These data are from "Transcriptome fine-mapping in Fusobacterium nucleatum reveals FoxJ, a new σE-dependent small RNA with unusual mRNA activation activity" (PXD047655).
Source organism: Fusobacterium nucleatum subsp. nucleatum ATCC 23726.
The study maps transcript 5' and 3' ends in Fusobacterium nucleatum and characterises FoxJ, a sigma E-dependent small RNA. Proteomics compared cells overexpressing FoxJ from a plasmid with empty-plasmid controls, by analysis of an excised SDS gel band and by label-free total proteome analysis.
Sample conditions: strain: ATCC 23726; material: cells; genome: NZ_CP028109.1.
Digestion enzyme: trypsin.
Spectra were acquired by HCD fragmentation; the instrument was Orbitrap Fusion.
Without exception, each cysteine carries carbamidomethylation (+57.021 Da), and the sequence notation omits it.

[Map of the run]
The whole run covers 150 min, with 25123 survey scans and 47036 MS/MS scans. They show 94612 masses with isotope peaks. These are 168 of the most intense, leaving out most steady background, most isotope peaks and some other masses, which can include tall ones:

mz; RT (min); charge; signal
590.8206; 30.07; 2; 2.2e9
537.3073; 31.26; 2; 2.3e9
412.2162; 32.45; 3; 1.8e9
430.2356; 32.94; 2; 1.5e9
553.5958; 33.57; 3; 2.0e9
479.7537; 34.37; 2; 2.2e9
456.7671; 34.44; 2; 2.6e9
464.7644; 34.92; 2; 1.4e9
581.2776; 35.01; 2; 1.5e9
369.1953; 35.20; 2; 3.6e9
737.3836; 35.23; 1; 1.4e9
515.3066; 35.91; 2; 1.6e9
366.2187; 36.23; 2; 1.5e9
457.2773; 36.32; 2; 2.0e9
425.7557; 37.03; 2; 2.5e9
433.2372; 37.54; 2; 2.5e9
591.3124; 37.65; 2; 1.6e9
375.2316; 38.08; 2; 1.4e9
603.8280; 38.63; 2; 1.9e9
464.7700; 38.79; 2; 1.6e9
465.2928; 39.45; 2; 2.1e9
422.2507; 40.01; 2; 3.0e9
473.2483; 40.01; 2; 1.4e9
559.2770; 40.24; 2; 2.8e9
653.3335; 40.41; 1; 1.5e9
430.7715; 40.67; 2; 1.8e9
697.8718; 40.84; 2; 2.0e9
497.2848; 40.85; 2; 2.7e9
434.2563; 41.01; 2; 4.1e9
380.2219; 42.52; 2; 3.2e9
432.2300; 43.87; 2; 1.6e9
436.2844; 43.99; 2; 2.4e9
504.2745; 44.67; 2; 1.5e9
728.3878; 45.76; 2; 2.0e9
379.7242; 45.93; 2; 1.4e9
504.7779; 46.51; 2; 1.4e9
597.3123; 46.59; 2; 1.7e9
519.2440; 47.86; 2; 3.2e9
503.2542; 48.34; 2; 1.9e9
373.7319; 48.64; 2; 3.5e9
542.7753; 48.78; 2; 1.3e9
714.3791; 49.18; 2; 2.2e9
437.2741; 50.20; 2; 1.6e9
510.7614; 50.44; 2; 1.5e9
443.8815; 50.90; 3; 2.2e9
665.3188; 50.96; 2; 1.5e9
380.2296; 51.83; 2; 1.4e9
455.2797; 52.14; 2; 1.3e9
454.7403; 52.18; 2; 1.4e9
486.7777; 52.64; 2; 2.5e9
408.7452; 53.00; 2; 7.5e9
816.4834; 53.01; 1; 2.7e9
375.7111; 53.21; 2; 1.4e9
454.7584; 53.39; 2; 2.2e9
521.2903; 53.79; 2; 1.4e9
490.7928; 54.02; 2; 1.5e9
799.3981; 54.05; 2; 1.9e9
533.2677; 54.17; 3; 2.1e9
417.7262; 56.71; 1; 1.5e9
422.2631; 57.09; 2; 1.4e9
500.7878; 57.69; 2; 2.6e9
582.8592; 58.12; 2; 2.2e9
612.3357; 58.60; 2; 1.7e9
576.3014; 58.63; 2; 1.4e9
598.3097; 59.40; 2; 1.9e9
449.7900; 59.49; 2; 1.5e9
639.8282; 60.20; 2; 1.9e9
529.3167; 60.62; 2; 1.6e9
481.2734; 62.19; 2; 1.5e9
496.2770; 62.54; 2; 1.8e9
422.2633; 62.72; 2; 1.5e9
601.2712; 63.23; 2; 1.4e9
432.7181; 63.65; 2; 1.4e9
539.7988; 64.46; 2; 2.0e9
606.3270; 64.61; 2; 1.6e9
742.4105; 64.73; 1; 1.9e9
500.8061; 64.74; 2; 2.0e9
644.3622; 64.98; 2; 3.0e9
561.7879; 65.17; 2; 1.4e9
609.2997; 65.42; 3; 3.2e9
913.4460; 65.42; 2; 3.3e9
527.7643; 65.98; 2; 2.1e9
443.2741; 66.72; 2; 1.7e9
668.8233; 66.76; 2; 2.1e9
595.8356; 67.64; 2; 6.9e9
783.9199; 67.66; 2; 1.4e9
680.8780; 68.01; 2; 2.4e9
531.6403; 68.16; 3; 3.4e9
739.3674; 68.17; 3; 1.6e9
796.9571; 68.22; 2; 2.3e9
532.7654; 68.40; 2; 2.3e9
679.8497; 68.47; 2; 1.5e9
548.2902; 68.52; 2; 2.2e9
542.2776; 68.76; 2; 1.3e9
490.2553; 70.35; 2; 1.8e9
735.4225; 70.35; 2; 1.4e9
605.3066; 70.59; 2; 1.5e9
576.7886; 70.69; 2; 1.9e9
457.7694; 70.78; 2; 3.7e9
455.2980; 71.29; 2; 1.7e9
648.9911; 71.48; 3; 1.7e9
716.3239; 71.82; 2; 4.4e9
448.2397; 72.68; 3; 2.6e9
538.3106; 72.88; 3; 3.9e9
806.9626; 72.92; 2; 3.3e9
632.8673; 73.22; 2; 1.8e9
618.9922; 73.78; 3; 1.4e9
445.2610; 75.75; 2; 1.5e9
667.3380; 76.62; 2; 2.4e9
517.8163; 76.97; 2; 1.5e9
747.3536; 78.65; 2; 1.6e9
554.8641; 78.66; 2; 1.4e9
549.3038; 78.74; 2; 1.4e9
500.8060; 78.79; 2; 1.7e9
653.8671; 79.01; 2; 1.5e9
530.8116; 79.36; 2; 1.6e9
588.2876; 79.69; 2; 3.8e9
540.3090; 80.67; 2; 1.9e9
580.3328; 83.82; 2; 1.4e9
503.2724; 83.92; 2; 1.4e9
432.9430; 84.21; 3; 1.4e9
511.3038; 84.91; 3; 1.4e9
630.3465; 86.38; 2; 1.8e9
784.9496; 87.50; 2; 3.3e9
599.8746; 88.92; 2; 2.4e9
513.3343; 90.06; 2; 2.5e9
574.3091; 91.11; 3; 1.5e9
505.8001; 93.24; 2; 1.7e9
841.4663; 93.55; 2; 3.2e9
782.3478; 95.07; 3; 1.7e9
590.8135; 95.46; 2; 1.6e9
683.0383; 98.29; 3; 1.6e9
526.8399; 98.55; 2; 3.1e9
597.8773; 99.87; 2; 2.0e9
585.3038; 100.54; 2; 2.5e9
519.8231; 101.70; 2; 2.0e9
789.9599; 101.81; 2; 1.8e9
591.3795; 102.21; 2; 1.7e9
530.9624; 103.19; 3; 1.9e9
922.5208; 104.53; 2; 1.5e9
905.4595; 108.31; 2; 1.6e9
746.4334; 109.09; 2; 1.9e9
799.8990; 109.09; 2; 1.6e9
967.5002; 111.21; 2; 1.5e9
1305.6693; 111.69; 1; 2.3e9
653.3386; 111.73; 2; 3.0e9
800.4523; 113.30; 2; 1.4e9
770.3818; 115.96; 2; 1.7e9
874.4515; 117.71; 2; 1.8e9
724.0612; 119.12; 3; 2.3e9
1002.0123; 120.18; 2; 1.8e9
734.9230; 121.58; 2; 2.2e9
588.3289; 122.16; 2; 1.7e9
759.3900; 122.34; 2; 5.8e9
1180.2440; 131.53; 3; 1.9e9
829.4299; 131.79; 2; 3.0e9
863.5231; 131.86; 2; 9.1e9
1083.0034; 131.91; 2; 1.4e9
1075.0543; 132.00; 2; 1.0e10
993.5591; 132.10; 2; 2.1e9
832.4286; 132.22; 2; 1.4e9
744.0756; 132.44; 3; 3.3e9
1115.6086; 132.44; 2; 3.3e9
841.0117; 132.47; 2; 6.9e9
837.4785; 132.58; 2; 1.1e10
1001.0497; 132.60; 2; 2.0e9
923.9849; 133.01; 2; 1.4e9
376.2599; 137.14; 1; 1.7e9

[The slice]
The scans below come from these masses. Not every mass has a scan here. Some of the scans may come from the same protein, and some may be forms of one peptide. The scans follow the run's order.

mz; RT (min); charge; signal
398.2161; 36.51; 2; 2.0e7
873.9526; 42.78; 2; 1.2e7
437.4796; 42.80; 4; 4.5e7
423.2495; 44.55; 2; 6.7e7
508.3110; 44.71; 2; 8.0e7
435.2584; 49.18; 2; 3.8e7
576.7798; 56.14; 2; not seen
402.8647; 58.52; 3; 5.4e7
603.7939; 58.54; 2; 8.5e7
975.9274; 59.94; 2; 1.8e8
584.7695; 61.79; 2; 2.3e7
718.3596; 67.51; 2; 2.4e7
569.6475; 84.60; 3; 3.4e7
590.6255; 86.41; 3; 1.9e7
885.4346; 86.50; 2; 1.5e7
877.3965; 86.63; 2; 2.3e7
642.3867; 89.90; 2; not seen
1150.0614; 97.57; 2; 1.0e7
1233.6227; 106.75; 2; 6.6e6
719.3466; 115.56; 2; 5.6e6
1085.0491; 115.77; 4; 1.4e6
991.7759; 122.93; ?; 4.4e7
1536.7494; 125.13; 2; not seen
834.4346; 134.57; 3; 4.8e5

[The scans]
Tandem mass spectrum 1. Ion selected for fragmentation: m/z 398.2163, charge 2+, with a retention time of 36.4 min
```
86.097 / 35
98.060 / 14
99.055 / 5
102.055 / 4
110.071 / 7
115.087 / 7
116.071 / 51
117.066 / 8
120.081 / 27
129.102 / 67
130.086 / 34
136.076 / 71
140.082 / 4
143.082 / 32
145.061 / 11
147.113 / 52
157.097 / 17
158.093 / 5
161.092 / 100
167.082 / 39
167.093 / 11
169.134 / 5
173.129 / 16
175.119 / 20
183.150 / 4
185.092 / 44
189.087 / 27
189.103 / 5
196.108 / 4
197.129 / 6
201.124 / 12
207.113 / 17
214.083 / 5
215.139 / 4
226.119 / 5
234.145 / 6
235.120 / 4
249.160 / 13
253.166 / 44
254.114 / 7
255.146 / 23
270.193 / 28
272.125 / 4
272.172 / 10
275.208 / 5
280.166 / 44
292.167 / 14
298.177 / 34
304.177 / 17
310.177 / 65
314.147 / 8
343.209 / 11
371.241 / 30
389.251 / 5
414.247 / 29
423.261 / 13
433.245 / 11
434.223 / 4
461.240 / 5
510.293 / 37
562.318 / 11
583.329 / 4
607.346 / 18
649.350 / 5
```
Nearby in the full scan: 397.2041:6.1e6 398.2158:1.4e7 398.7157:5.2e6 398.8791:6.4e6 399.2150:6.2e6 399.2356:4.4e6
Assignments: 147.113 -> y1, 310.177 -> y2, 423.261 -> y3, 510.293 -> y4, 607.346 -> y5, 304.177 -> y5²⁺, 189.087 -> b2, 129.102 -> y1-H2O, 130.086 -> y1-NH3, 292.167 -> y2-H2O, 161.092 -> a2, 254.114 -> SPS-H2O internal, 272.125 -> SPS internal, 280.166 -> PSL-H2O internal, 298.177 -> PSL internal, 461.240 -> PSLY internal, 86.097 -> imm. L/I, 136.076 -> imm. Y
Likeliest peptide: TSPSLYK (confidence 99%)
Protein: Ion-translocating oxidoreductase complex subunit A (rnfA, D5RF76)

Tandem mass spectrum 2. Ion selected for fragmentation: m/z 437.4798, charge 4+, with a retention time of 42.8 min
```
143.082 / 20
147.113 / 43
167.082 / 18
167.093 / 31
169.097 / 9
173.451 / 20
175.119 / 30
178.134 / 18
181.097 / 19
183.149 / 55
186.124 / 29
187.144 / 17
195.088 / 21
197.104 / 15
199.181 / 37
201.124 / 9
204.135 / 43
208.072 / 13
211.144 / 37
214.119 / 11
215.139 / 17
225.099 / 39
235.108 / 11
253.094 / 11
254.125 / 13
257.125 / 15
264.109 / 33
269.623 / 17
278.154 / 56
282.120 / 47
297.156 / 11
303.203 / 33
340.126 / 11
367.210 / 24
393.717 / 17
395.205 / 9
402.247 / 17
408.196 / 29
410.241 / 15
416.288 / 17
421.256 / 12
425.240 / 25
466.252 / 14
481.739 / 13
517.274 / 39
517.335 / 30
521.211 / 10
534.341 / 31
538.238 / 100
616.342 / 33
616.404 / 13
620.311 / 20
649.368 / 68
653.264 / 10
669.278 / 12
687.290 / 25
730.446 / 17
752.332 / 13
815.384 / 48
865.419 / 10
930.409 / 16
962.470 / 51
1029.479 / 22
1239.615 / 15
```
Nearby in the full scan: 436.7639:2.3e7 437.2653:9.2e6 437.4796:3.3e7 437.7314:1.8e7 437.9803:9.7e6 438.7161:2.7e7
Assignments: 147.113 -> y1, 278.154 -> y2, 815.384 -> y6, 408.196 -> y6²⁺, 930.409 -> y7, 1029.479 -> y8, 1239.615 -> y10, 620.311 -> y10²⁺, 199.181 -> a2
Likeliest peptide: ILSGHPLVDHREDMK (confidence 90%)
Protein: UDP-3-O-acylglucosamine N-acyltransferase (lpxD, Q8R6D9)
Looks chimeric with: SHDIFVR, 2+, precursor 437.23. Ions: 175.119 -> y1, 225.099 -> b2, 340.126 -> b3, 421.256 -> y3, 534.341 -> y4, 649.368 -> y5

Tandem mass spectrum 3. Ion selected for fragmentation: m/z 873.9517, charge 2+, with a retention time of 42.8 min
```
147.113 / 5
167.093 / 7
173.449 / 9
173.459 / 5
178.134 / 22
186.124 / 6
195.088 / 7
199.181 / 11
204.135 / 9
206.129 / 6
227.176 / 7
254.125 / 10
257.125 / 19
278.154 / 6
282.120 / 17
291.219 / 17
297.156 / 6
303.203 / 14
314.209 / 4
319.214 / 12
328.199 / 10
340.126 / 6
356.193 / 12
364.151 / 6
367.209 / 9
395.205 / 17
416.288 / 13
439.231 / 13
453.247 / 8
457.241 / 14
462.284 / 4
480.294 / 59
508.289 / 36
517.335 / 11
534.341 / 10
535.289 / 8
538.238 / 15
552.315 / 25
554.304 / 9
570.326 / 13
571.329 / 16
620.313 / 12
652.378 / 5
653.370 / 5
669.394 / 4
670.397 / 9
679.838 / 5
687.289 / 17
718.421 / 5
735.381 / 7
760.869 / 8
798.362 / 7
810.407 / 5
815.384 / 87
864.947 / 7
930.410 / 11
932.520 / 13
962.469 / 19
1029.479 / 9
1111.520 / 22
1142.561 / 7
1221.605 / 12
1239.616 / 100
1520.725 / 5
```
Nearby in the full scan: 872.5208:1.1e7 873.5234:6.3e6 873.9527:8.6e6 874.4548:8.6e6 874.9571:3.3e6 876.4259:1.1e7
The same neutral mass as scan 2, in a different charge state and at about the same time. Recurring here: scan 2's y1, y2, y6, y7, y8, y10 and y10²⁺.
Assignments: 147.113 -> y1, 278.154 -> y2, 815.384 -> y6, 930.410 -> y7, 1029.479 -> y8, 1142.561 -> y9, 1239.616 -> y10, 620.313 -> y10²⁺, 1520.725 -> y13, 760.869 -> y13²⁺, 227.176 -> b2, 314.209 -> b3, 508.289 -> b5, 718.421 -> b7, 932.520 -> b9, 535.289 -> b10²⁺, 735.381 -> b13²⁺, 798.362 -> y6-NH3, 1221.605 -> y10-H2O, 679.838 -> y11-H2O²⁺, 199.181 -> a2, 480.294 -> a5, 864.947 -> precursor-H2O²⁺, 167.093 -> GH-CO internal, 195.088 -> GH internal, 282.120 -> SGH internal, 395.205 -> LSGH internal, 538.238 -> DHRE internal
Likeliest peptide: ILSGHPLVDHREDMK (confidence 99%)
Protein: UDP-3-O-acylglucosamine N-acyltransferase (lpxD, Q8R6D9)

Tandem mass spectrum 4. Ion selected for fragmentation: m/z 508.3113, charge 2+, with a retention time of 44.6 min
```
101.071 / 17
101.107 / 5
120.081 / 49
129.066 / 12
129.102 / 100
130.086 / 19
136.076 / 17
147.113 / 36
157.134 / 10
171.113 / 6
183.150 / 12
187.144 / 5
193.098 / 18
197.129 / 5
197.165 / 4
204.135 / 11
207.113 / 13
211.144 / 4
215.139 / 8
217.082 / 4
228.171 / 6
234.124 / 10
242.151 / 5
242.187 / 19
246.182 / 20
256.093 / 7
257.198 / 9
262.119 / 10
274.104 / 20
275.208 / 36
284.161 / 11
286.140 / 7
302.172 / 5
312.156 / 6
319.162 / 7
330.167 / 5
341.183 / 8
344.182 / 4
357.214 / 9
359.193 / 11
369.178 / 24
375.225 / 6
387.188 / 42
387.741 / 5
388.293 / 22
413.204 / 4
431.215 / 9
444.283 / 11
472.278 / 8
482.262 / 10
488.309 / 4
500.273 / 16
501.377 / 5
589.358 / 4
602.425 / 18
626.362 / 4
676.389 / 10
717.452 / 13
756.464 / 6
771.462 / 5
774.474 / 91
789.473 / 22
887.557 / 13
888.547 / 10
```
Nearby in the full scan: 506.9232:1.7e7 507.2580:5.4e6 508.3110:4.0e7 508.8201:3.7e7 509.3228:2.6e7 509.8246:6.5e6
Assignments: 147.113 -> y1, 275.208 -> y2, 388.293 -> y3, 501.377 -> y4, 602.425 -> y5, 717.452 -> y6, 774.474 -> y7, 387.741 -> y7²⁺, 887.557 -> y8, 444.283 -> y8²⁺, 129.066 -> b2, 242.151 -> b3, 129.102 -> y1-H2O, 130.086 -> y1-NH3, 257.198 -> y2-H2O, 756.464 -> y7-H2O, 101.071 -> a2, 256.093 -> GDT-H2O internal, 274.104 -> GDT internal, 286.140 -> IGD internal, 312.156 -> DTI-H2O internal, 330.167 -> DTI internal, 387.188 -> IGDT internal, 101.107 -> imm. K
Likeliest peptide: GAIGDTIIKK (confidence 99%)
Protein: UDP-3-O-acylglucosamine N-acyltransferase (lpxD, Q8R6D9)
Looks chimeric with: KVLSTIEVK, 2+, precursor 508.82. Ions: 228.171 -> b2, 246.182 -> y2, 375.225 -> y3, 488.309 -> y4, 589.358 -> y5, 676.389 -> y6, 771.462 -> b7, 789.473 -> y7, 888.547 -> y8

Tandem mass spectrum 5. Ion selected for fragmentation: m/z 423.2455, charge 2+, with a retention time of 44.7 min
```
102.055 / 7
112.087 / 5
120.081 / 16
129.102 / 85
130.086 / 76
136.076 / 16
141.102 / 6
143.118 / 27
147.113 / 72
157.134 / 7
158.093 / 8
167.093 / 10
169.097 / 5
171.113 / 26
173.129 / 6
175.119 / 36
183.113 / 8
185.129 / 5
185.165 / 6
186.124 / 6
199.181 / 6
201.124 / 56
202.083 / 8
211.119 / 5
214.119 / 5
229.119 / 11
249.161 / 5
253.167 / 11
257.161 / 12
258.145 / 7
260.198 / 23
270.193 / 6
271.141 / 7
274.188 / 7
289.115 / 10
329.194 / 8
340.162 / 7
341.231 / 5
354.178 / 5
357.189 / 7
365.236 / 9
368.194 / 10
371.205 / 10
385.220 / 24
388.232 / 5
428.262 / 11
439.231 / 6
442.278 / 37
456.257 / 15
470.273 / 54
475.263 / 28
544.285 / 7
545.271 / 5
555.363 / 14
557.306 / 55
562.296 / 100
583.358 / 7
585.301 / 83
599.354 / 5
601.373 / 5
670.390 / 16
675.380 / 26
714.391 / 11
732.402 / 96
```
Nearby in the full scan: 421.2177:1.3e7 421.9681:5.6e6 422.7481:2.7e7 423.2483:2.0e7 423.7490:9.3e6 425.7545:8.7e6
Assignments: 175.119 -> y1, 274.188 -> y2, 388.232 -> y3, 475.263 -> y4, 562.296 -> y5, 675.380 -> y6, 732.402 -> y7, 171.113 -> b2, 158.093 -> y1-NH3, 257.161 -> y2-NH3, 371.205 -> y3-NH3, 544.285 -> y5-H2O, 545.271 -> y5-NH3, 714.391 -> y7-H2O, 143.118 -> a2, 258.145 -> GLS internal, 289.115 -> SSN internal, 112.087 -> imm. R-NH3
Likeliest peptide: LGLSSNVR (confidence 99%)
Protein: SCP-like protein (HMPREF0397_0547, D5RBG2)

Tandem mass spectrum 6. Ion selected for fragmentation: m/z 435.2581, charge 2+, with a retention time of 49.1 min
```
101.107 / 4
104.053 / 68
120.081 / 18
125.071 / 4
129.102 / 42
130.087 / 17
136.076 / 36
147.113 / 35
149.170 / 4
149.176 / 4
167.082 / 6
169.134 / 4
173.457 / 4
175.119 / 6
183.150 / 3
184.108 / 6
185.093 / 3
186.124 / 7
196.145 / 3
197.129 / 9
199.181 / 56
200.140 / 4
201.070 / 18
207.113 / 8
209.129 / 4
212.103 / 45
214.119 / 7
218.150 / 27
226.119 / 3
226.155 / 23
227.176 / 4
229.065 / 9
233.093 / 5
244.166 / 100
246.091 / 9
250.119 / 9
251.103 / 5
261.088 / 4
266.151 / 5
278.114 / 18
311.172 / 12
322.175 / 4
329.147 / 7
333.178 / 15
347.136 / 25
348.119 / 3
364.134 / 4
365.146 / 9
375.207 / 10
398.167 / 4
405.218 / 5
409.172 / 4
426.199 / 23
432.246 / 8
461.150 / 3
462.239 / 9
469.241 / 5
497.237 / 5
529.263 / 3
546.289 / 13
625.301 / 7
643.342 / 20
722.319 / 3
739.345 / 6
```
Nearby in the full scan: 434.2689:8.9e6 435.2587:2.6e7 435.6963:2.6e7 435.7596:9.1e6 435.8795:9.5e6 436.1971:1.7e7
Assignments: 147.113 -> y1, 218.150 -> y2, 333.178 -> y3, 432.246 -> y4, 546.289 -> y5, 643.342 -> y6, 322.175 -> y6²⁺, 227.176 -> b2, 129.102 -> y1-H2O, 130.087 -> y1-NH3, 200.140 -> y2-H2O, 529.263 -> y5-NH3, 199.181 -> a2, 311.172 -> PNV internal, 329.147 -> NVD internal, 426.199 -> PNVD internal, 497.237 -> PNVDA internal, 101.107 -> imm. K
Likeliest peptide: LIPNVDAK (confidence 99%)
Protein: BMC domain protein (eutL, D5RF36)

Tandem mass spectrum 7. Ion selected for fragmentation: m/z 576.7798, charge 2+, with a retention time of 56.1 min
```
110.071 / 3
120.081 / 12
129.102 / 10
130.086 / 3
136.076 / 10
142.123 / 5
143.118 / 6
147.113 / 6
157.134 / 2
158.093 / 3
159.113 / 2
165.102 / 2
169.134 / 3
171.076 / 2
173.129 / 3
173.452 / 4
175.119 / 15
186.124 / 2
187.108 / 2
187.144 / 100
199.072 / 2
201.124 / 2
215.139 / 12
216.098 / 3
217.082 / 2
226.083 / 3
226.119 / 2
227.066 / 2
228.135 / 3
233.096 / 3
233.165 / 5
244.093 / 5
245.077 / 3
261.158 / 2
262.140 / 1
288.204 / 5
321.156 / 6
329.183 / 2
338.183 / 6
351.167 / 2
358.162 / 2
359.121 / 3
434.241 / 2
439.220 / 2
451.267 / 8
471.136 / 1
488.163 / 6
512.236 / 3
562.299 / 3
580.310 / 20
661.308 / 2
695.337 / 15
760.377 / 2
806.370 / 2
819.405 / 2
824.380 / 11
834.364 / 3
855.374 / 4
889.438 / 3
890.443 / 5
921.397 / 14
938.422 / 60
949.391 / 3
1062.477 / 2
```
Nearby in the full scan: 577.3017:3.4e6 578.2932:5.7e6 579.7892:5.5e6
Assignments: 175.119 -> y1, 338.183 -> y2, 451.267 -> y3, 580.310 -> y4, 695.337 -> y5, 824.380 -> y6, 938.422 -> y7, 215.139 -> b2, 329.183 -> b3, 158.093 -> y1-NH3, 321.156 -> y2-NH3, 434.241 -> y3-NH3, 562.299 -> y4-H2O, 806.370 -> y6-H2O, 921.397 -> y7-NH3, 187.144 -> a2, 216.098 -> NE-CO internal, 217.082 -> ED-CO internal, 226.083 -> NE-H2O internal, 227.066 -> ED-H2O internal, 228.135 -> IN internal, 244.093 -> NE internal, 245.077 -> ED internal, 358.162 -> DEL internal, 359.121 -> NED internal, 488.163 -> NEDE internal, 136.076 -> imm. Y
Likeliest peptide: TINEDELYR (confidence 99%)
Protein: SCP-like protein (HMPREF0397_0547, D5RBG2)

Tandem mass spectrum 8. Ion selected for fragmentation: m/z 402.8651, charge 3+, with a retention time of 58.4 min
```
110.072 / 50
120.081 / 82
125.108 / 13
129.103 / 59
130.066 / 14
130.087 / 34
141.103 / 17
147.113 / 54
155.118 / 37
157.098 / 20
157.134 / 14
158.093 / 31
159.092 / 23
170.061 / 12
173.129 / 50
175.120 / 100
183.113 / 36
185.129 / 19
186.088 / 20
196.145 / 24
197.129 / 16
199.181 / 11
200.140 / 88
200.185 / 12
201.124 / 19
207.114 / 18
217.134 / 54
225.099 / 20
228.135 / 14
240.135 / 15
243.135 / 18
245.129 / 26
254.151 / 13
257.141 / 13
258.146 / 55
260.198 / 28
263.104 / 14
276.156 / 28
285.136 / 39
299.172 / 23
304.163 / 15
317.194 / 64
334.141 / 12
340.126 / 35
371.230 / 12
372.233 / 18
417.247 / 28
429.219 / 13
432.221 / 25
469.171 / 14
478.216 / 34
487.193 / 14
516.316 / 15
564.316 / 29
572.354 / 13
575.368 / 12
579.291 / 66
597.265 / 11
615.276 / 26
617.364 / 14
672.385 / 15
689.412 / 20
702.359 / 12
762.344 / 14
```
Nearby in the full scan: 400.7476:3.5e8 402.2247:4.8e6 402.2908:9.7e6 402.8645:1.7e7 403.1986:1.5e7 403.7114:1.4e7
Assignments: 147.113 -> y1, 276.156 -> y2, 478.216 -> y4, 615.276 -> y5, 762.344 -> y6, 201.124 -> b2, 129.103 -> y1-H2O, 130.087 -> y1-NH3, 258.146 -> y2-H2O, 597.265 -> y5-H2O, 183.113 -> b2-H2O, 173.129 -> a2, 340.126 -> HSD internal, 469.171 -> HSDE internal, 487.193 -> FHSD internal, 110.072 -> imm. H, 120.081 -> imm. F
Likeliest peptide: LSPFFHSDEK (confidence 99%)
Protein: UDP-3-O-acylglucosamine N-acyltransferase (lpxD, Q8R6D9)

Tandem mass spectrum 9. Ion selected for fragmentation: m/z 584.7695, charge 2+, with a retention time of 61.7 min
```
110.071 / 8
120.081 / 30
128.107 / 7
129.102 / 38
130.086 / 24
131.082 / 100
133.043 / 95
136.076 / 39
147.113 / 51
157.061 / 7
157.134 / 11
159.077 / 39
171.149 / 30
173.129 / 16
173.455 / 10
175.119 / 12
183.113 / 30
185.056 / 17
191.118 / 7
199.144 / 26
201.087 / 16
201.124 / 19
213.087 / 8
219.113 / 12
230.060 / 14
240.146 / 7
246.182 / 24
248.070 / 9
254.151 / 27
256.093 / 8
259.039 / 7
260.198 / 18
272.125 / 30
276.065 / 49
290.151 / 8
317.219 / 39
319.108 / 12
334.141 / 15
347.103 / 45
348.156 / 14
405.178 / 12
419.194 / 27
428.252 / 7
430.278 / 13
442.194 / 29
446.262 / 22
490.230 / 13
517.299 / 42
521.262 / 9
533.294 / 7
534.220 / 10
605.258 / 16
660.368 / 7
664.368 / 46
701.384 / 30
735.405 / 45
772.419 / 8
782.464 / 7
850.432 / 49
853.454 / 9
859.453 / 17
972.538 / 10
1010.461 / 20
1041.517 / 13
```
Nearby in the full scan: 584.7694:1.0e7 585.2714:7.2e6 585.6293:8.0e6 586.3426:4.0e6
Assignments: 147.113 -> y1, 246.182 -> y2, 317.219 -> y3, 446.262 -> y4, 517.299 -> y5, 664.368 -> y6, 735.405 -> y7, 850.432 -> y8, 1010.461 -> y9, 159.077 -> b2, 319.108 -> b3, 129.102 -> y1-H2O, 130.086 -> y1-NH3, 428.252 -> y4-H2O, 131.082 -> a2, 272.125 -> AEA internal, 290.151 -> AFA internal, 334.141 -> DAF internal, 347.103 -> ACD internal, 348.156 -> FAE internal, 405.178 -> DAFA internal, 419.194 -> AFAE internal, 120.081 -> imm. F, 133.043 -> imm. C(cam)
Likeliest peptide: SACDAFAEAVK (confidence 99%)
Protein: BMC domain protein (eutL, D5RF36)

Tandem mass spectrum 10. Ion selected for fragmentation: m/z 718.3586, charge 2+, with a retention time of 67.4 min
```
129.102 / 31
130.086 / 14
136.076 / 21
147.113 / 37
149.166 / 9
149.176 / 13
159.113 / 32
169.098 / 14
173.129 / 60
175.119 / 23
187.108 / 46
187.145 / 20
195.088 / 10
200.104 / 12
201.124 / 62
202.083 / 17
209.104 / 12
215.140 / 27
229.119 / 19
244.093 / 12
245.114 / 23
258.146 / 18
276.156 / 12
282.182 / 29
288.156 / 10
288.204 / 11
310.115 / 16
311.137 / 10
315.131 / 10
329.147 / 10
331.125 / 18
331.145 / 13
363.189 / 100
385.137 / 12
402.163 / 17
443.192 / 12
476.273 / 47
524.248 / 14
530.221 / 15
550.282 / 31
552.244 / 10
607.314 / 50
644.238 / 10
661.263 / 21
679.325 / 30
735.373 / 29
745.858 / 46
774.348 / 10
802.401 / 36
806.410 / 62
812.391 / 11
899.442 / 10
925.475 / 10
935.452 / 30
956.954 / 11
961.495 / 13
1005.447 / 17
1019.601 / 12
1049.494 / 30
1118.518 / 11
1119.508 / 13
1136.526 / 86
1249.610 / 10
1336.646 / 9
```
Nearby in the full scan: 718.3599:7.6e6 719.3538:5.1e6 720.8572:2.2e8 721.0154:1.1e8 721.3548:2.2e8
Assignments: 147.113 -> y1, 276.156 -> y2, 363.189 -> y3, 476.273 -> y4, 607.314 -> y5, 735.373 -> y6, 806.410 -> y7, 935.452 -> y8, 1049.494 -> y9, 1136.526 -> y10, 1249.610 -> y11, 1336.646 -> y12, 187.108 -> b2, 129.102 -> y1-H2O, 130.086 -> y1-NH3, 258.146 -> y2-H2O, 1118.518 -> y10-H2O, 1119.508 -> y10-NH3, 169.098 -> b2-H2O, 282.182 -> b3-H2O, 159.113 -> a2, 173.129 -> SI-CO internal, 200.104 -> AQ internal, 201.124 -> SI internal, 202.083 -> SN internal, 244.093 -> NE internal, 288.156 -> SIS internal, 311.137 -> EAQ-H2O internal, 315.131 -> NEA internal, 329.147 -> EAQ internal, 331.125 -> SNE internal, 331.145 -> AQM internal, 402.163 -> SNEA internal, 443.192 -> NEAQ internal
Likeliest peptide: VSISNEAQMISEK (confidence 99%)
Protein: SCP-like protein (HMPREF0397_0547, D5RBG2)

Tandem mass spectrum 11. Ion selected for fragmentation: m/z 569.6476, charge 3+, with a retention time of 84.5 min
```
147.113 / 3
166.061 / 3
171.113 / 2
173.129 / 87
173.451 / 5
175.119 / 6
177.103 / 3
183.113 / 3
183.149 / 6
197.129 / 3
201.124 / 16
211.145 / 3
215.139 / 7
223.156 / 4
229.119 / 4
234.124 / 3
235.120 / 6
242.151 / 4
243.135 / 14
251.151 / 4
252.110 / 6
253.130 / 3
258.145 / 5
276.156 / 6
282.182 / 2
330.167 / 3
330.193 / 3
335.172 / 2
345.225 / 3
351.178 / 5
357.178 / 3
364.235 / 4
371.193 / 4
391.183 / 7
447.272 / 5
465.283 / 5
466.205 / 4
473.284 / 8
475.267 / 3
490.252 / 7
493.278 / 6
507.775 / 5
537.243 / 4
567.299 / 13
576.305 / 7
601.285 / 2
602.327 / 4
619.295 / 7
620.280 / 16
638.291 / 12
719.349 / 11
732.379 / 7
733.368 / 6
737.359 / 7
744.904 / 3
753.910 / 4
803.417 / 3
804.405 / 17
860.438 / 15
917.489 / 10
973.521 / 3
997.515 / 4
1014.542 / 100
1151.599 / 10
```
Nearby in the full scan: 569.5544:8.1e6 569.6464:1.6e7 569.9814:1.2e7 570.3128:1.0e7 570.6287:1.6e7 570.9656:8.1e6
Assignments: none made
Likeliest peptide: no reliable match
Part of the spectrum fits: GGHVDATVLGALEVDEK, 3+, precursor 570.63. Ions: 147.113 -> y1, 252.110 -> b3, 276.156 -> y2, 351.178 -> b4, 391.183 -> y3, 466.205 -> b5, 490.252 -> y4, 537.243 -> b6, 619.295 -> y5, 638.291 -> b7, 732.379 -> y6, 737.359 -> b8, 803.417 -> y7, 860.438 -> y8, 973.521 -> y9

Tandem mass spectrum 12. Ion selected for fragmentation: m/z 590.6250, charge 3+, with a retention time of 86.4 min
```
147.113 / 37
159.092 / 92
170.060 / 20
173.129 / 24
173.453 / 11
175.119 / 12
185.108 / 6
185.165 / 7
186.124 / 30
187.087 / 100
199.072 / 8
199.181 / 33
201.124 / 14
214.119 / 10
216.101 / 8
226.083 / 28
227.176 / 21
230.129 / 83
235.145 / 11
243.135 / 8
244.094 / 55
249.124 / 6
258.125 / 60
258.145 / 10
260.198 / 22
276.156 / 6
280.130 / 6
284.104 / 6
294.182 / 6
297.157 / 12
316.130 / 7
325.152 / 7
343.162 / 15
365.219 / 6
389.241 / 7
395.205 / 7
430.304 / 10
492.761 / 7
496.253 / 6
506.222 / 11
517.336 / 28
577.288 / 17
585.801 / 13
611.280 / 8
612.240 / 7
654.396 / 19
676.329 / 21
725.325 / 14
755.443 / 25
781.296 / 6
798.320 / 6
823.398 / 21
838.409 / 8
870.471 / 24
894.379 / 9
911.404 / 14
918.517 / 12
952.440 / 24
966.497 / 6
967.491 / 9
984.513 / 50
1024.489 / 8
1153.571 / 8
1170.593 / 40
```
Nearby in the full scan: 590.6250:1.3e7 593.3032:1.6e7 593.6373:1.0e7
Assignments: 147.113 -> y1, 260.198 -> y2, 430.304 -> y4, 517.336 -> y5, 654.396 -> y6, 755.443 -> y7, 870.471 -> y8, 984.513 -> y9, 492.761 -> y9²⁺, 1170.593 -> y10, 585.801 -> y10²⁺, 258.125 -> b2, 966.497 -> y9-H2O, 967.491 -> y9-NH3, 1153.571 -> y10-NH3, 577.288 -> y10-NH3²⁺, 230.129 -> a2, 186.124 -> NV-CO internal, 199.181 -> IL-CO internal, 214.119 -> NV internal, 216.101 -> EN-CO internal, 226.083 -> EN-H2O internal, 227.176 -> IL internal, 244.094 -> EN internal, 258.145 -> SGI internal, 316.130 -> WE internal, 325.152 -> ENV-H2O internal, 343.162 -> ENV internal, 395.205 -> HSGI internal, 159.092 -> imm. W
Likeliest peptide: AWENVWNDTHSGILK (confidence 99%)
Protein: AraC family transcriptional regulator (HMPREF0397_0286, D5RAQ1)

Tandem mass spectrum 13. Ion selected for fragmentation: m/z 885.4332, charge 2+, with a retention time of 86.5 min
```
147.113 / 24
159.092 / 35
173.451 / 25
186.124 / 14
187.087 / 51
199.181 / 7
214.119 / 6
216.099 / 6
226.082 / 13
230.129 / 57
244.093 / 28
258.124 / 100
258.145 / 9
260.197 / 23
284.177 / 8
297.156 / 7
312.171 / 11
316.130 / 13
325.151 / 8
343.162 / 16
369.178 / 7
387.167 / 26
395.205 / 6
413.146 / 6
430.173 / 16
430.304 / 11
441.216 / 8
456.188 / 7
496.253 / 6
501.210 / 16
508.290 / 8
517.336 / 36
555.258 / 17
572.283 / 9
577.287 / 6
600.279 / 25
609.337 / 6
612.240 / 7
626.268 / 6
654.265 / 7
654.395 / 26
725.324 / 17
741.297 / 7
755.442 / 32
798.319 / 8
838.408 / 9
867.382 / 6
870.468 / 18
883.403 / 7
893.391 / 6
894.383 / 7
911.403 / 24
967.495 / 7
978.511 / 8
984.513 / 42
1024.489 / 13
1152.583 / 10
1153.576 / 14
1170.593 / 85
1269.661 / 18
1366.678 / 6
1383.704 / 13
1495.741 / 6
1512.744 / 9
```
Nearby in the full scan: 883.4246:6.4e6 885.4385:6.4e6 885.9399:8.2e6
The same neutral mass as scan 12, at another charge and at about the same time. Recurring here: scan 12's y2, y4, y5, y6, y7, y8, y9 and y10.
Assignments: 147.113 -> y1, 260.197 -> y2, 430.304 -> y4, 517.336 -> y5, 654.395 -> y6, 755.442 -> y7, 870.468 -> y8, 984.513 -> y9, 1170.593 -> y10, 1269.661 -> y11, 1383.704 -> y12, 1512.744 -> y13, 258.124 -> b2, 387.167 -> b3, 501.210 -> b4, 600.279 -> b5, 967.495 -> y9-NH3, 1152.583 -> y10-H2O, 1153.576 -> y10-NH3, 577.287 -> y10-NH3²⁺, 1366.678 -> y12-NH3, 230.129 -> a2, 572.283 -> a5, 186.124 -> NV-CO internal, 214.119 -> NV internal, 216.099 -> EN-CO internal, 226.082 -> EN-H2O internal, 244.093 -> EN internal, 258.145 -> SGI internal, 316.130 -> WE internal, 325.151 -> ENV-H2O internal, 343.162 -> ENV internal, 395.205 -> HSGI internal, 430.173 -> WEN internal, 159.092 -> imm. W
Likeliest peptide: AWENVWNDTHSGILK (confidence 99%)
Protein: AraC family transcriptional regulator (HMPREF0397_0286, D5RAQ1)

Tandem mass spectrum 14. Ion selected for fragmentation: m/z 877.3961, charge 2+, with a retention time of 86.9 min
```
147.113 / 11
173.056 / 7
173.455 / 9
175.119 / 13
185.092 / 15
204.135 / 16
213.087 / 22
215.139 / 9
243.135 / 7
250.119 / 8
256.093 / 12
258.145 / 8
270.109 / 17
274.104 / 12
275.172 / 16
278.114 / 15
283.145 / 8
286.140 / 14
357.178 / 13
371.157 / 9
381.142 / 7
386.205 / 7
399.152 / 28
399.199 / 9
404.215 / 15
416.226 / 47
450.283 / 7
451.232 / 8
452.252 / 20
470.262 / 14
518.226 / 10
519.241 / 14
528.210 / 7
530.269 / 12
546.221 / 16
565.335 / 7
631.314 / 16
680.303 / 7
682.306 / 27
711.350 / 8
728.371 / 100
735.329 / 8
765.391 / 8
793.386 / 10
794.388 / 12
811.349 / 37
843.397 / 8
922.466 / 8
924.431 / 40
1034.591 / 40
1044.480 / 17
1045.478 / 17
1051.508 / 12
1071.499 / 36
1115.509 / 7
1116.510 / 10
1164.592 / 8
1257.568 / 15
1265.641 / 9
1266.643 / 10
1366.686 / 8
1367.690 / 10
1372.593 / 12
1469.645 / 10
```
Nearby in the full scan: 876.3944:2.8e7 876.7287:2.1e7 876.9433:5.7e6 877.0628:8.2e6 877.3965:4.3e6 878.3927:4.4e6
Assignments: 147.113 -> y1, 204.135 -> y2, 275.172 -> y3, 404.215 -> y4, 519.241 -> y5, 682.306 -> y6, 811.349 -> y7, 924.431 -> y8, 1071.499 -> y9, 1257.568 -> y11, 1372.593 -> y12, 1469.645 -> y13, 735.329 -> y13²⁺, 258.145 -> y3-NH3, 386.205 -> y4-H2O, 270.109 -> PDG internal, 399.152 -> PDGE internal, 546.221 -> PDGEF internal
Likeliest peptide: NGLPDGEFIEYDEAGK (confidence 99%)
Protein: MORN repeat protein (HMPREF3221_02170, A0A133NG01)

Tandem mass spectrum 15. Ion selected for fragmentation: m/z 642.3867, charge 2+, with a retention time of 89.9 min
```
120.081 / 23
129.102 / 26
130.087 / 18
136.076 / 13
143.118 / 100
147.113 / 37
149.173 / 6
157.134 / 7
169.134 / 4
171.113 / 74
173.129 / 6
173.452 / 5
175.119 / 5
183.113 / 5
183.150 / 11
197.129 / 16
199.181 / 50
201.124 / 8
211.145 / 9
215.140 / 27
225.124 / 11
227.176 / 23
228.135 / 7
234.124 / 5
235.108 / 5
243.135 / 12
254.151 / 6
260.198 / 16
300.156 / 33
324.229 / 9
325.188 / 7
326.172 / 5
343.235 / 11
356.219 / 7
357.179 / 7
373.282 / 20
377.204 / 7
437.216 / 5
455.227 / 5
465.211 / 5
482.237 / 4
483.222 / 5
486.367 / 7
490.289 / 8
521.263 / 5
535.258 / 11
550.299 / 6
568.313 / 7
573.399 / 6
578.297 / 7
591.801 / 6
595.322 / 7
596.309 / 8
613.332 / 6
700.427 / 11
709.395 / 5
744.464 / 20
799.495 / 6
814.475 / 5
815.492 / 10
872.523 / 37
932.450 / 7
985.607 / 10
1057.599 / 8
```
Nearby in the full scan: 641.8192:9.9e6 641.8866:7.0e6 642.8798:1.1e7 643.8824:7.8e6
Assignments: 147.113 -> y1, 377.204 -> y3, 490.289 -> y4, 700.427 -> y6, 814.475 -> y7, 227.176 -> b2, 356.219 -> b3, 129.102 -> y1-H2O, 130.087 -> y1-NH3, 199.181 -> a2
Likeliest peptide: IIELNPILTEK as its M+1 isotope (confidence 99%)
Protein: PRD domain protein (HMPREF0397_0764, D5RC29)

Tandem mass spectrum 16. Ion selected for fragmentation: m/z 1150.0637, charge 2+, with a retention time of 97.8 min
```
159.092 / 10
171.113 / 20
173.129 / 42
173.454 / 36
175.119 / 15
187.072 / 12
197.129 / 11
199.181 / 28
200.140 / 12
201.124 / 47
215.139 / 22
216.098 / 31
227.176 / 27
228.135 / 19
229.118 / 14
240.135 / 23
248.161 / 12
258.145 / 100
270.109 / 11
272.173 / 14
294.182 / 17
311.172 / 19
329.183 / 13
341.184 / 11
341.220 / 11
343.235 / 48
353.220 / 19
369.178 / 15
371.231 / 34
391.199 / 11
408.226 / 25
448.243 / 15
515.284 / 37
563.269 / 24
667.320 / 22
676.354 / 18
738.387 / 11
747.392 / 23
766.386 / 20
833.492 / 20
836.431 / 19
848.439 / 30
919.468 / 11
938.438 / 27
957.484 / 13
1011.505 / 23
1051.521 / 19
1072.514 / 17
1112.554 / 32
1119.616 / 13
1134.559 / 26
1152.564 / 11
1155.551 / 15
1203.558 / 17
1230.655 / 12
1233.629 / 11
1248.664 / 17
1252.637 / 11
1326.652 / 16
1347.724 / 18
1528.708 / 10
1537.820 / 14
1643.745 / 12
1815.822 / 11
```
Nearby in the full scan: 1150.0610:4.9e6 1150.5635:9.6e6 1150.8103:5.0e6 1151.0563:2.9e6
Assignments: 248.161 -> y2, 448.243 -> y4, 563.269 -> y5, 676.354 -> y6, 747.392 -> y7, 848.439 -> y8, 1011.505 -> y9, 1112.554 -> y10, 1326.652 -> y12, 1528.708 -> y14, 1643.745 -> y15, 1815.822 -> y17, 201.124 -> b2, 258.145 -> b3, 371.231 -> b4, 240.135 -> b3-H2O, 353.220 -> b4-H2O, 173.129 -> a2, 343.235 -> a4
Likeliest peptide: SIGIITADSDDVTYTALDEATK (confidence 99%)
Protein: BMC domain protein (eutL, D5RF36)

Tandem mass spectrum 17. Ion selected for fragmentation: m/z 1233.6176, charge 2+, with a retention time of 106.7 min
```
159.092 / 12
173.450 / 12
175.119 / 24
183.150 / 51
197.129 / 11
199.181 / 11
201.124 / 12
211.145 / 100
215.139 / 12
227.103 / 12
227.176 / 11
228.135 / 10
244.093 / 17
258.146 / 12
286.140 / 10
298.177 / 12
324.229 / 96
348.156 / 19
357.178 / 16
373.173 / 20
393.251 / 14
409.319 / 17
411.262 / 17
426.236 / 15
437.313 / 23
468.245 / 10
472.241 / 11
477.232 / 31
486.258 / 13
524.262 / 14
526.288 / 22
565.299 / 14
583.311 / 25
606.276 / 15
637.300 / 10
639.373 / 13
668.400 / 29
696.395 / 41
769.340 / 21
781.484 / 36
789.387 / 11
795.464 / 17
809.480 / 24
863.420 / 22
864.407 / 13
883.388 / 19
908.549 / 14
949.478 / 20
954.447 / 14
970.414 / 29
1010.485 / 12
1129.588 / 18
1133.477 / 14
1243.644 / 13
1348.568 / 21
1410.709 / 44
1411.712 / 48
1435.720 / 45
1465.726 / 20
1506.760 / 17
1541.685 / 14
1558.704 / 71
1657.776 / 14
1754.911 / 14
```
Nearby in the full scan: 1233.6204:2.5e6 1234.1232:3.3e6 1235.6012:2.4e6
Assignments: 477.232 -> y4, 606.276 -> y5, 769.340 -> y6, 883.388 -> y7, 970.414 -> y8, 1133.477 -> y9, 1348.568 -> y11, 1558.704 -> y13, 1657.776 -> y14, 211.145 -> b2, 324.229 -> b3, 437.313 -> b4, 639.373 -> b6, 696.395 -> b7, 809.480 -> b8, 908.549 -> b9, 258.146 -> y2-H2O, 373.173 -> y3-NH3, 1541.685 -> y13-NH3, 183.150 -> a2, 409.319 -> a4, 668.400 -> a7, 781.484 -> a8, 197.129 -> VP internal, 199.181 -> LL-CO internal, 201.124 -> LS internal, 227.176 -> LL internal, 244.093 -> NE internal, 286.140 -> DGI internal, 298.177 -> PIS internal, 411.262 -> PLLS internal, 426.236 -> PISQ internal, 526.288 -> PLLSD internal, 583.311 -> PLLSDG internal
Likeliest peptide: LPLLSDGIVPISQYSNYESNEK (confidence 90%)
Protein: AraC family transcriptional regulator (HMPREF0397_0286, D5RAQ1)

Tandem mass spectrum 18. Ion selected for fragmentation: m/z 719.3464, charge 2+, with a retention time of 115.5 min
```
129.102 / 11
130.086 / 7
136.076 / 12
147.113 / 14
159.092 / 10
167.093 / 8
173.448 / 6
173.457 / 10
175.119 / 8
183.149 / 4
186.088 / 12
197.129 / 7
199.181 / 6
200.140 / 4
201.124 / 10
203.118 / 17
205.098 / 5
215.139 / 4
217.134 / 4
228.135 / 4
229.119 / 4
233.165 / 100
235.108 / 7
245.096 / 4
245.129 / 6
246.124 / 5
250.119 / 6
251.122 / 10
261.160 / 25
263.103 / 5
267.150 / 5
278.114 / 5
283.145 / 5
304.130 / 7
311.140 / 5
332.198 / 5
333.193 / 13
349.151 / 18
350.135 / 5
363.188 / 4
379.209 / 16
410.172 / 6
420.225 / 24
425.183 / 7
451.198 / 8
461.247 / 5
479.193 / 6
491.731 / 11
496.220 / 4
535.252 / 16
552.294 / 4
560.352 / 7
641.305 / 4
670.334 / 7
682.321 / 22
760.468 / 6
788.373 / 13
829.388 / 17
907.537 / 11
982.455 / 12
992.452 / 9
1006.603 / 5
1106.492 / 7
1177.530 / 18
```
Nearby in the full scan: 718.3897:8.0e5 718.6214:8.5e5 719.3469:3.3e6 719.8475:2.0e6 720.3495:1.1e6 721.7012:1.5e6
Assignments: 147.113 -> y1, 333.193 -> y2, 420.225 -> y3, 535.252 -> y4, 682.321 -> y5, 829.388 -> y6, 992.452 -> y7, 1106.492 -> y8, 1177.530 -> y9, 261.160 -> b2, 332.198 -> b3, 129.102 -> y1-H2O, 130.086 -> y1-NH3, 233.165 -> a2, 186.088 -> AN internal, 235.108 -> FD-CO internal, 250.119 -> NY-CO internal, 263.103 -> FD internal, 278.114 -> NY internal, 283.145 -> YF-CO internal, 311.140 -> YF internal, 349.151 -> ANY internal, 350.135 -> FDS internal, 410.172 -> FFD internal, 425.183 -> NYF internal, 496.220 -> ANYF internal, 136.076 -> imm. Y, 159.092 -> imm. W
Likeliest peptide: FIANYFFDSWK (confidence 99%)
Protein: SCP-like protein (HMPREF0397_0547, D5RBG2)

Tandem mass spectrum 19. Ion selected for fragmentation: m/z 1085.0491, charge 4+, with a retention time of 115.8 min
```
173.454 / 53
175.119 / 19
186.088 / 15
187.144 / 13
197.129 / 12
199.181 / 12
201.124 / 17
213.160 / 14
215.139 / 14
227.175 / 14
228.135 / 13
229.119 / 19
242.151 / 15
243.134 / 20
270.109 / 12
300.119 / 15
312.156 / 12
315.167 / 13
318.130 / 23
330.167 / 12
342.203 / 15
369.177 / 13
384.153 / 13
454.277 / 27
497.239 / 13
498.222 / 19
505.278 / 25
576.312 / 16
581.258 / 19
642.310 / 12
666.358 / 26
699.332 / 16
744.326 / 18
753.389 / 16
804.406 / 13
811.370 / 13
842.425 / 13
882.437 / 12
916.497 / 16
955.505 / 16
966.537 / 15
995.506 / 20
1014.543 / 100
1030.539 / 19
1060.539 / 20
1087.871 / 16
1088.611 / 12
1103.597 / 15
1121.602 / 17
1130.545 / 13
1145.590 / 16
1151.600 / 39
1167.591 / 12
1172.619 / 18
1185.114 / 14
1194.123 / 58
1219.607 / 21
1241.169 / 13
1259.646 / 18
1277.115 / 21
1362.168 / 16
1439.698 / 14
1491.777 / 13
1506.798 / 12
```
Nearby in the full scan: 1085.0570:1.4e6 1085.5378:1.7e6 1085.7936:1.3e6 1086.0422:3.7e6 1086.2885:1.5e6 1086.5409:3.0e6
Assignments: none made
Likeliest peptide: not identified

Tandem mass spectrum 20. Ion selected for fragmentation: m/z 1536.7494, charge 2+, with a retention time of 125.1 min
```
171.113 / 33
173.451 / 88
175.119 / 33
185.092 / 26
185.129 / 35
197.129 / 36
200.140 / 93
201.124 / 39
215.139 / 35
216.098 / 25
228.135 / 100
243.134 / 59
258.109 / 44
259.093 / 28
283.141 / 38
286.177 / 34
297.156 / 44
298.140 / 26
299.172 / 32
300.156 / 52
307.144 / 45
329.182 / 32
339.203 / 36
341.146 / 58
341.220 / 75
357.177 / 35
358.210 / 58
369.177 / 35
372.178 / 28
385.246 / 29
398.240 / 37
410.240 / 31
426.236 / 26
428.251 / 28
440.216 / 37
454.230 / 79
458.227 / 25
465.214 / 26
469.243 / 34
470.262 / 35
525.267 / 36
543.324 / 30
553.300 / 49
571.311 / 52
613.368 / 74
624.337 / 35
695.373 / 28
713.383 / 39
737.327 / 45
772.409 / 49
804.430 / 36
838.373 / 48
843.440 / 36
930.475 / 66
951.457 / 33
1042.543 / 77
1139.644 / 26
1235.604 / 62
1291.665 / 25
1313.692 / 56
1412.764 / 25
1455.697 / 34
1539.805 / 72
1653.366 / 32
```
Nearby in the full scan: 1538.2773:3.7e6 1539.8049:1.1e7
Assignments: 307.144 -> y2, 465.214 -> y4, 737.327 -> y7, 838.373 -> y8, 951.457 -> y9, 1235.604 -> y13, 258.109 -> b3, 357.177 -> b4, 458.227 -> b5, 571.311 -> b6, 713.383 -> b8, 440.216 -> b5-H2O, 553.300 -> b6-H2O, 624.337 -> b7-H2O, 695.373 -> b8-H2O, 329.182 -> a4, 228.135 -> GGL internal, 286.177 -> TLA internal, 341.220 -> GGLL internal, 385.246 -> VTLA internal
Likeliest peptide: AADVTLAAFFGPPSETNFGGGLLTGSQSACK as its M+1 isotope (confidence 90%)
Protein: BMC domain protein (eutL, D5RF36)

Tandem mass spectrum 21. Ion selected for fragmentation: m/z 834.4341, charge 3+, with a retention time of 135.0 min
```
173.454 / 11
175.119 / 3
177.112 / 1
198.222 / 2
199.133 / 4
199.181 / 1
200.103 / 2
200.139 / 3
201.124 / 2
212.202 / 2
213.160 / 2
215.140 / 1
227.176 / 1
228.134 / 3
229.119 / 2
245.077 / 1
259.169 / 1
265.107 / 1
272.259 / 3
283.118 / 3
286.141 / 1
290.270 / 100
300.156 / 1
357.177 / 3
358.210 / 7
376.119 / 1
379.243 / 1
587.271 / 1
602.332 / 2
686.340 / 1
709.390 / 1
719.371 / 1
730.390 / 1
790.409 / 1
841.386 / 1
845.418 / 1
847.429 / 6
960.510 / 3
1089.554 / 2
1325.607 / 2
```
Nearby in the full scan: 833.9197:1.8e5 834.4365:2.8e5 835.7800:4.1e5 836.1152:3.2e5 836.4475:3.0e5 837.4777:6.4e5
Assignments: 175.119 -> y1, 719.371 -> y6, 790.409 -> y7, 847.429 -> y8, 960.510 -> y9, 1089.554 -> y10, 229.119 -> b2, 357.177 -> b3, 709.390 -> b7-H2O, 201.124 -> a2
Likeliest peptide: IDQIGTVIVEDEVEIGANTTIDR as its M+1 isotope (confidence 90%)
Protein: UDP-3-O-acylglucosamine N-acyltransferase (lpxD, Q8R6D9)

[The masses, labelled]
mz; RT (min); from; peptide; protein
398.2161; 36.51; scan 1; TSPSLYK; rnfA
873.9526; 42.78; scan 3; ILSGHPLVDHREDMK; lpxD
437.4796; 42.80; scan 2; ILSGHPLVDHREDMK; lpxD
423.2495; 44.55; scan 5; LGLSSNVR; SCP-like protein (D5RBG2)
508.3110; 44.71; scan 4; GAIGDTIIKK; lpxD
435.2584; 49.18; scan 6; LIPNVDAK; eutL
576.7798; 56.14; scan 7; TINEDELYR; SCP-like protein (D5RBG2)
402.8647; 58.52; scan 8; LSPFFHSDEK; lpxD
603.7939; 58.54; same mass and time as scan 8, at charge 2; LSPFFHSDEK; lpxD
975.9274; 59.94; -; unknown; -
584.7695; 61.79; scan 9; SACDAFAEAVK; eutL
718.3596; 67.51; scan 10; VSISNEAQMISEK; SCP-like protein (D5RBG2)
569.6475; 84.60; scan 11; unknown; -
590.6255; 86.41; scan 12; AWENVWNDTHSGILK; AraC family transcriptional regulator (D5RAQ1)
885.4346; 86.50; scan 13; AWENVWNDTHSGILK; AraC family transcriptional regulator (D5RAQ1)
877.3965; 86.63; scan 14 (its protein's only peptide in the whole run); NGLPDGEFIEYDEAGK; MORN repeat protein (A0A133NG01) (rests on one peptide)
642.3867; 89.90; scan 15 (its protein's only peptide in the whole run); IIELNPILTEK as its M+1 isotope; PRD domain protein (D5RC29) (rests on one peptide)
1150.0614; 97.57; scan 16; SIGIITADSDDVTYTALDEATK; eutL
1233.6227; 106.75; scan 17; LPLLSDGIVPISQYSNYESNEK; AraC family transcriptional regulator (D5RAQ1)
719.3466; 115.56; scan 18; FIANYFFDSWK; SCP-like protein (D5RBG2)
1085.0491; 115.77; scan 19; unknown; -
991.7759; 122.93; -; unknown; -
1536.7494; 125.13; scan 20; AADVTLAAFFGPPSETNFGGGLLTGSQSACK as its M+1 isotope; eutL
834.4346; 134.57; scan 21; IDQIGTVIVEDEVEIGANTTIDR as its M+1 isotope; lpxD

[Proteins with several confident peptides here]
- Scans 2, 3, 4, 8 and 21: 4 peptides of UDP-3-O-acylglucosamine N-acyltransferase (lpxD, Q8R6D9). These scans cover residues 27-36, 191-223 and 296-310 of its 332 residues.
- Scans 5, 7, 10 and 18: 4 peptides of SCP-like protein (HMPREF0397_0547, D5RBG2). These scans cover residues 53-61, 109-116 and 171-194 of its 238 residues.
- Scans 6, 9, 16 and 20: 4 peptides of BMC domain protein (eutL, D5RF36). These scans cover residues 19-26, 39-60 and 171-212 of its 221 residues.
- Scans 12, 13 and 17: 2 peptides of AraC family transcriptional regulator (HMPREF0397_0286, D5RAQ1). These scans cover residues 34-55 and 101-115 of its 145 residues.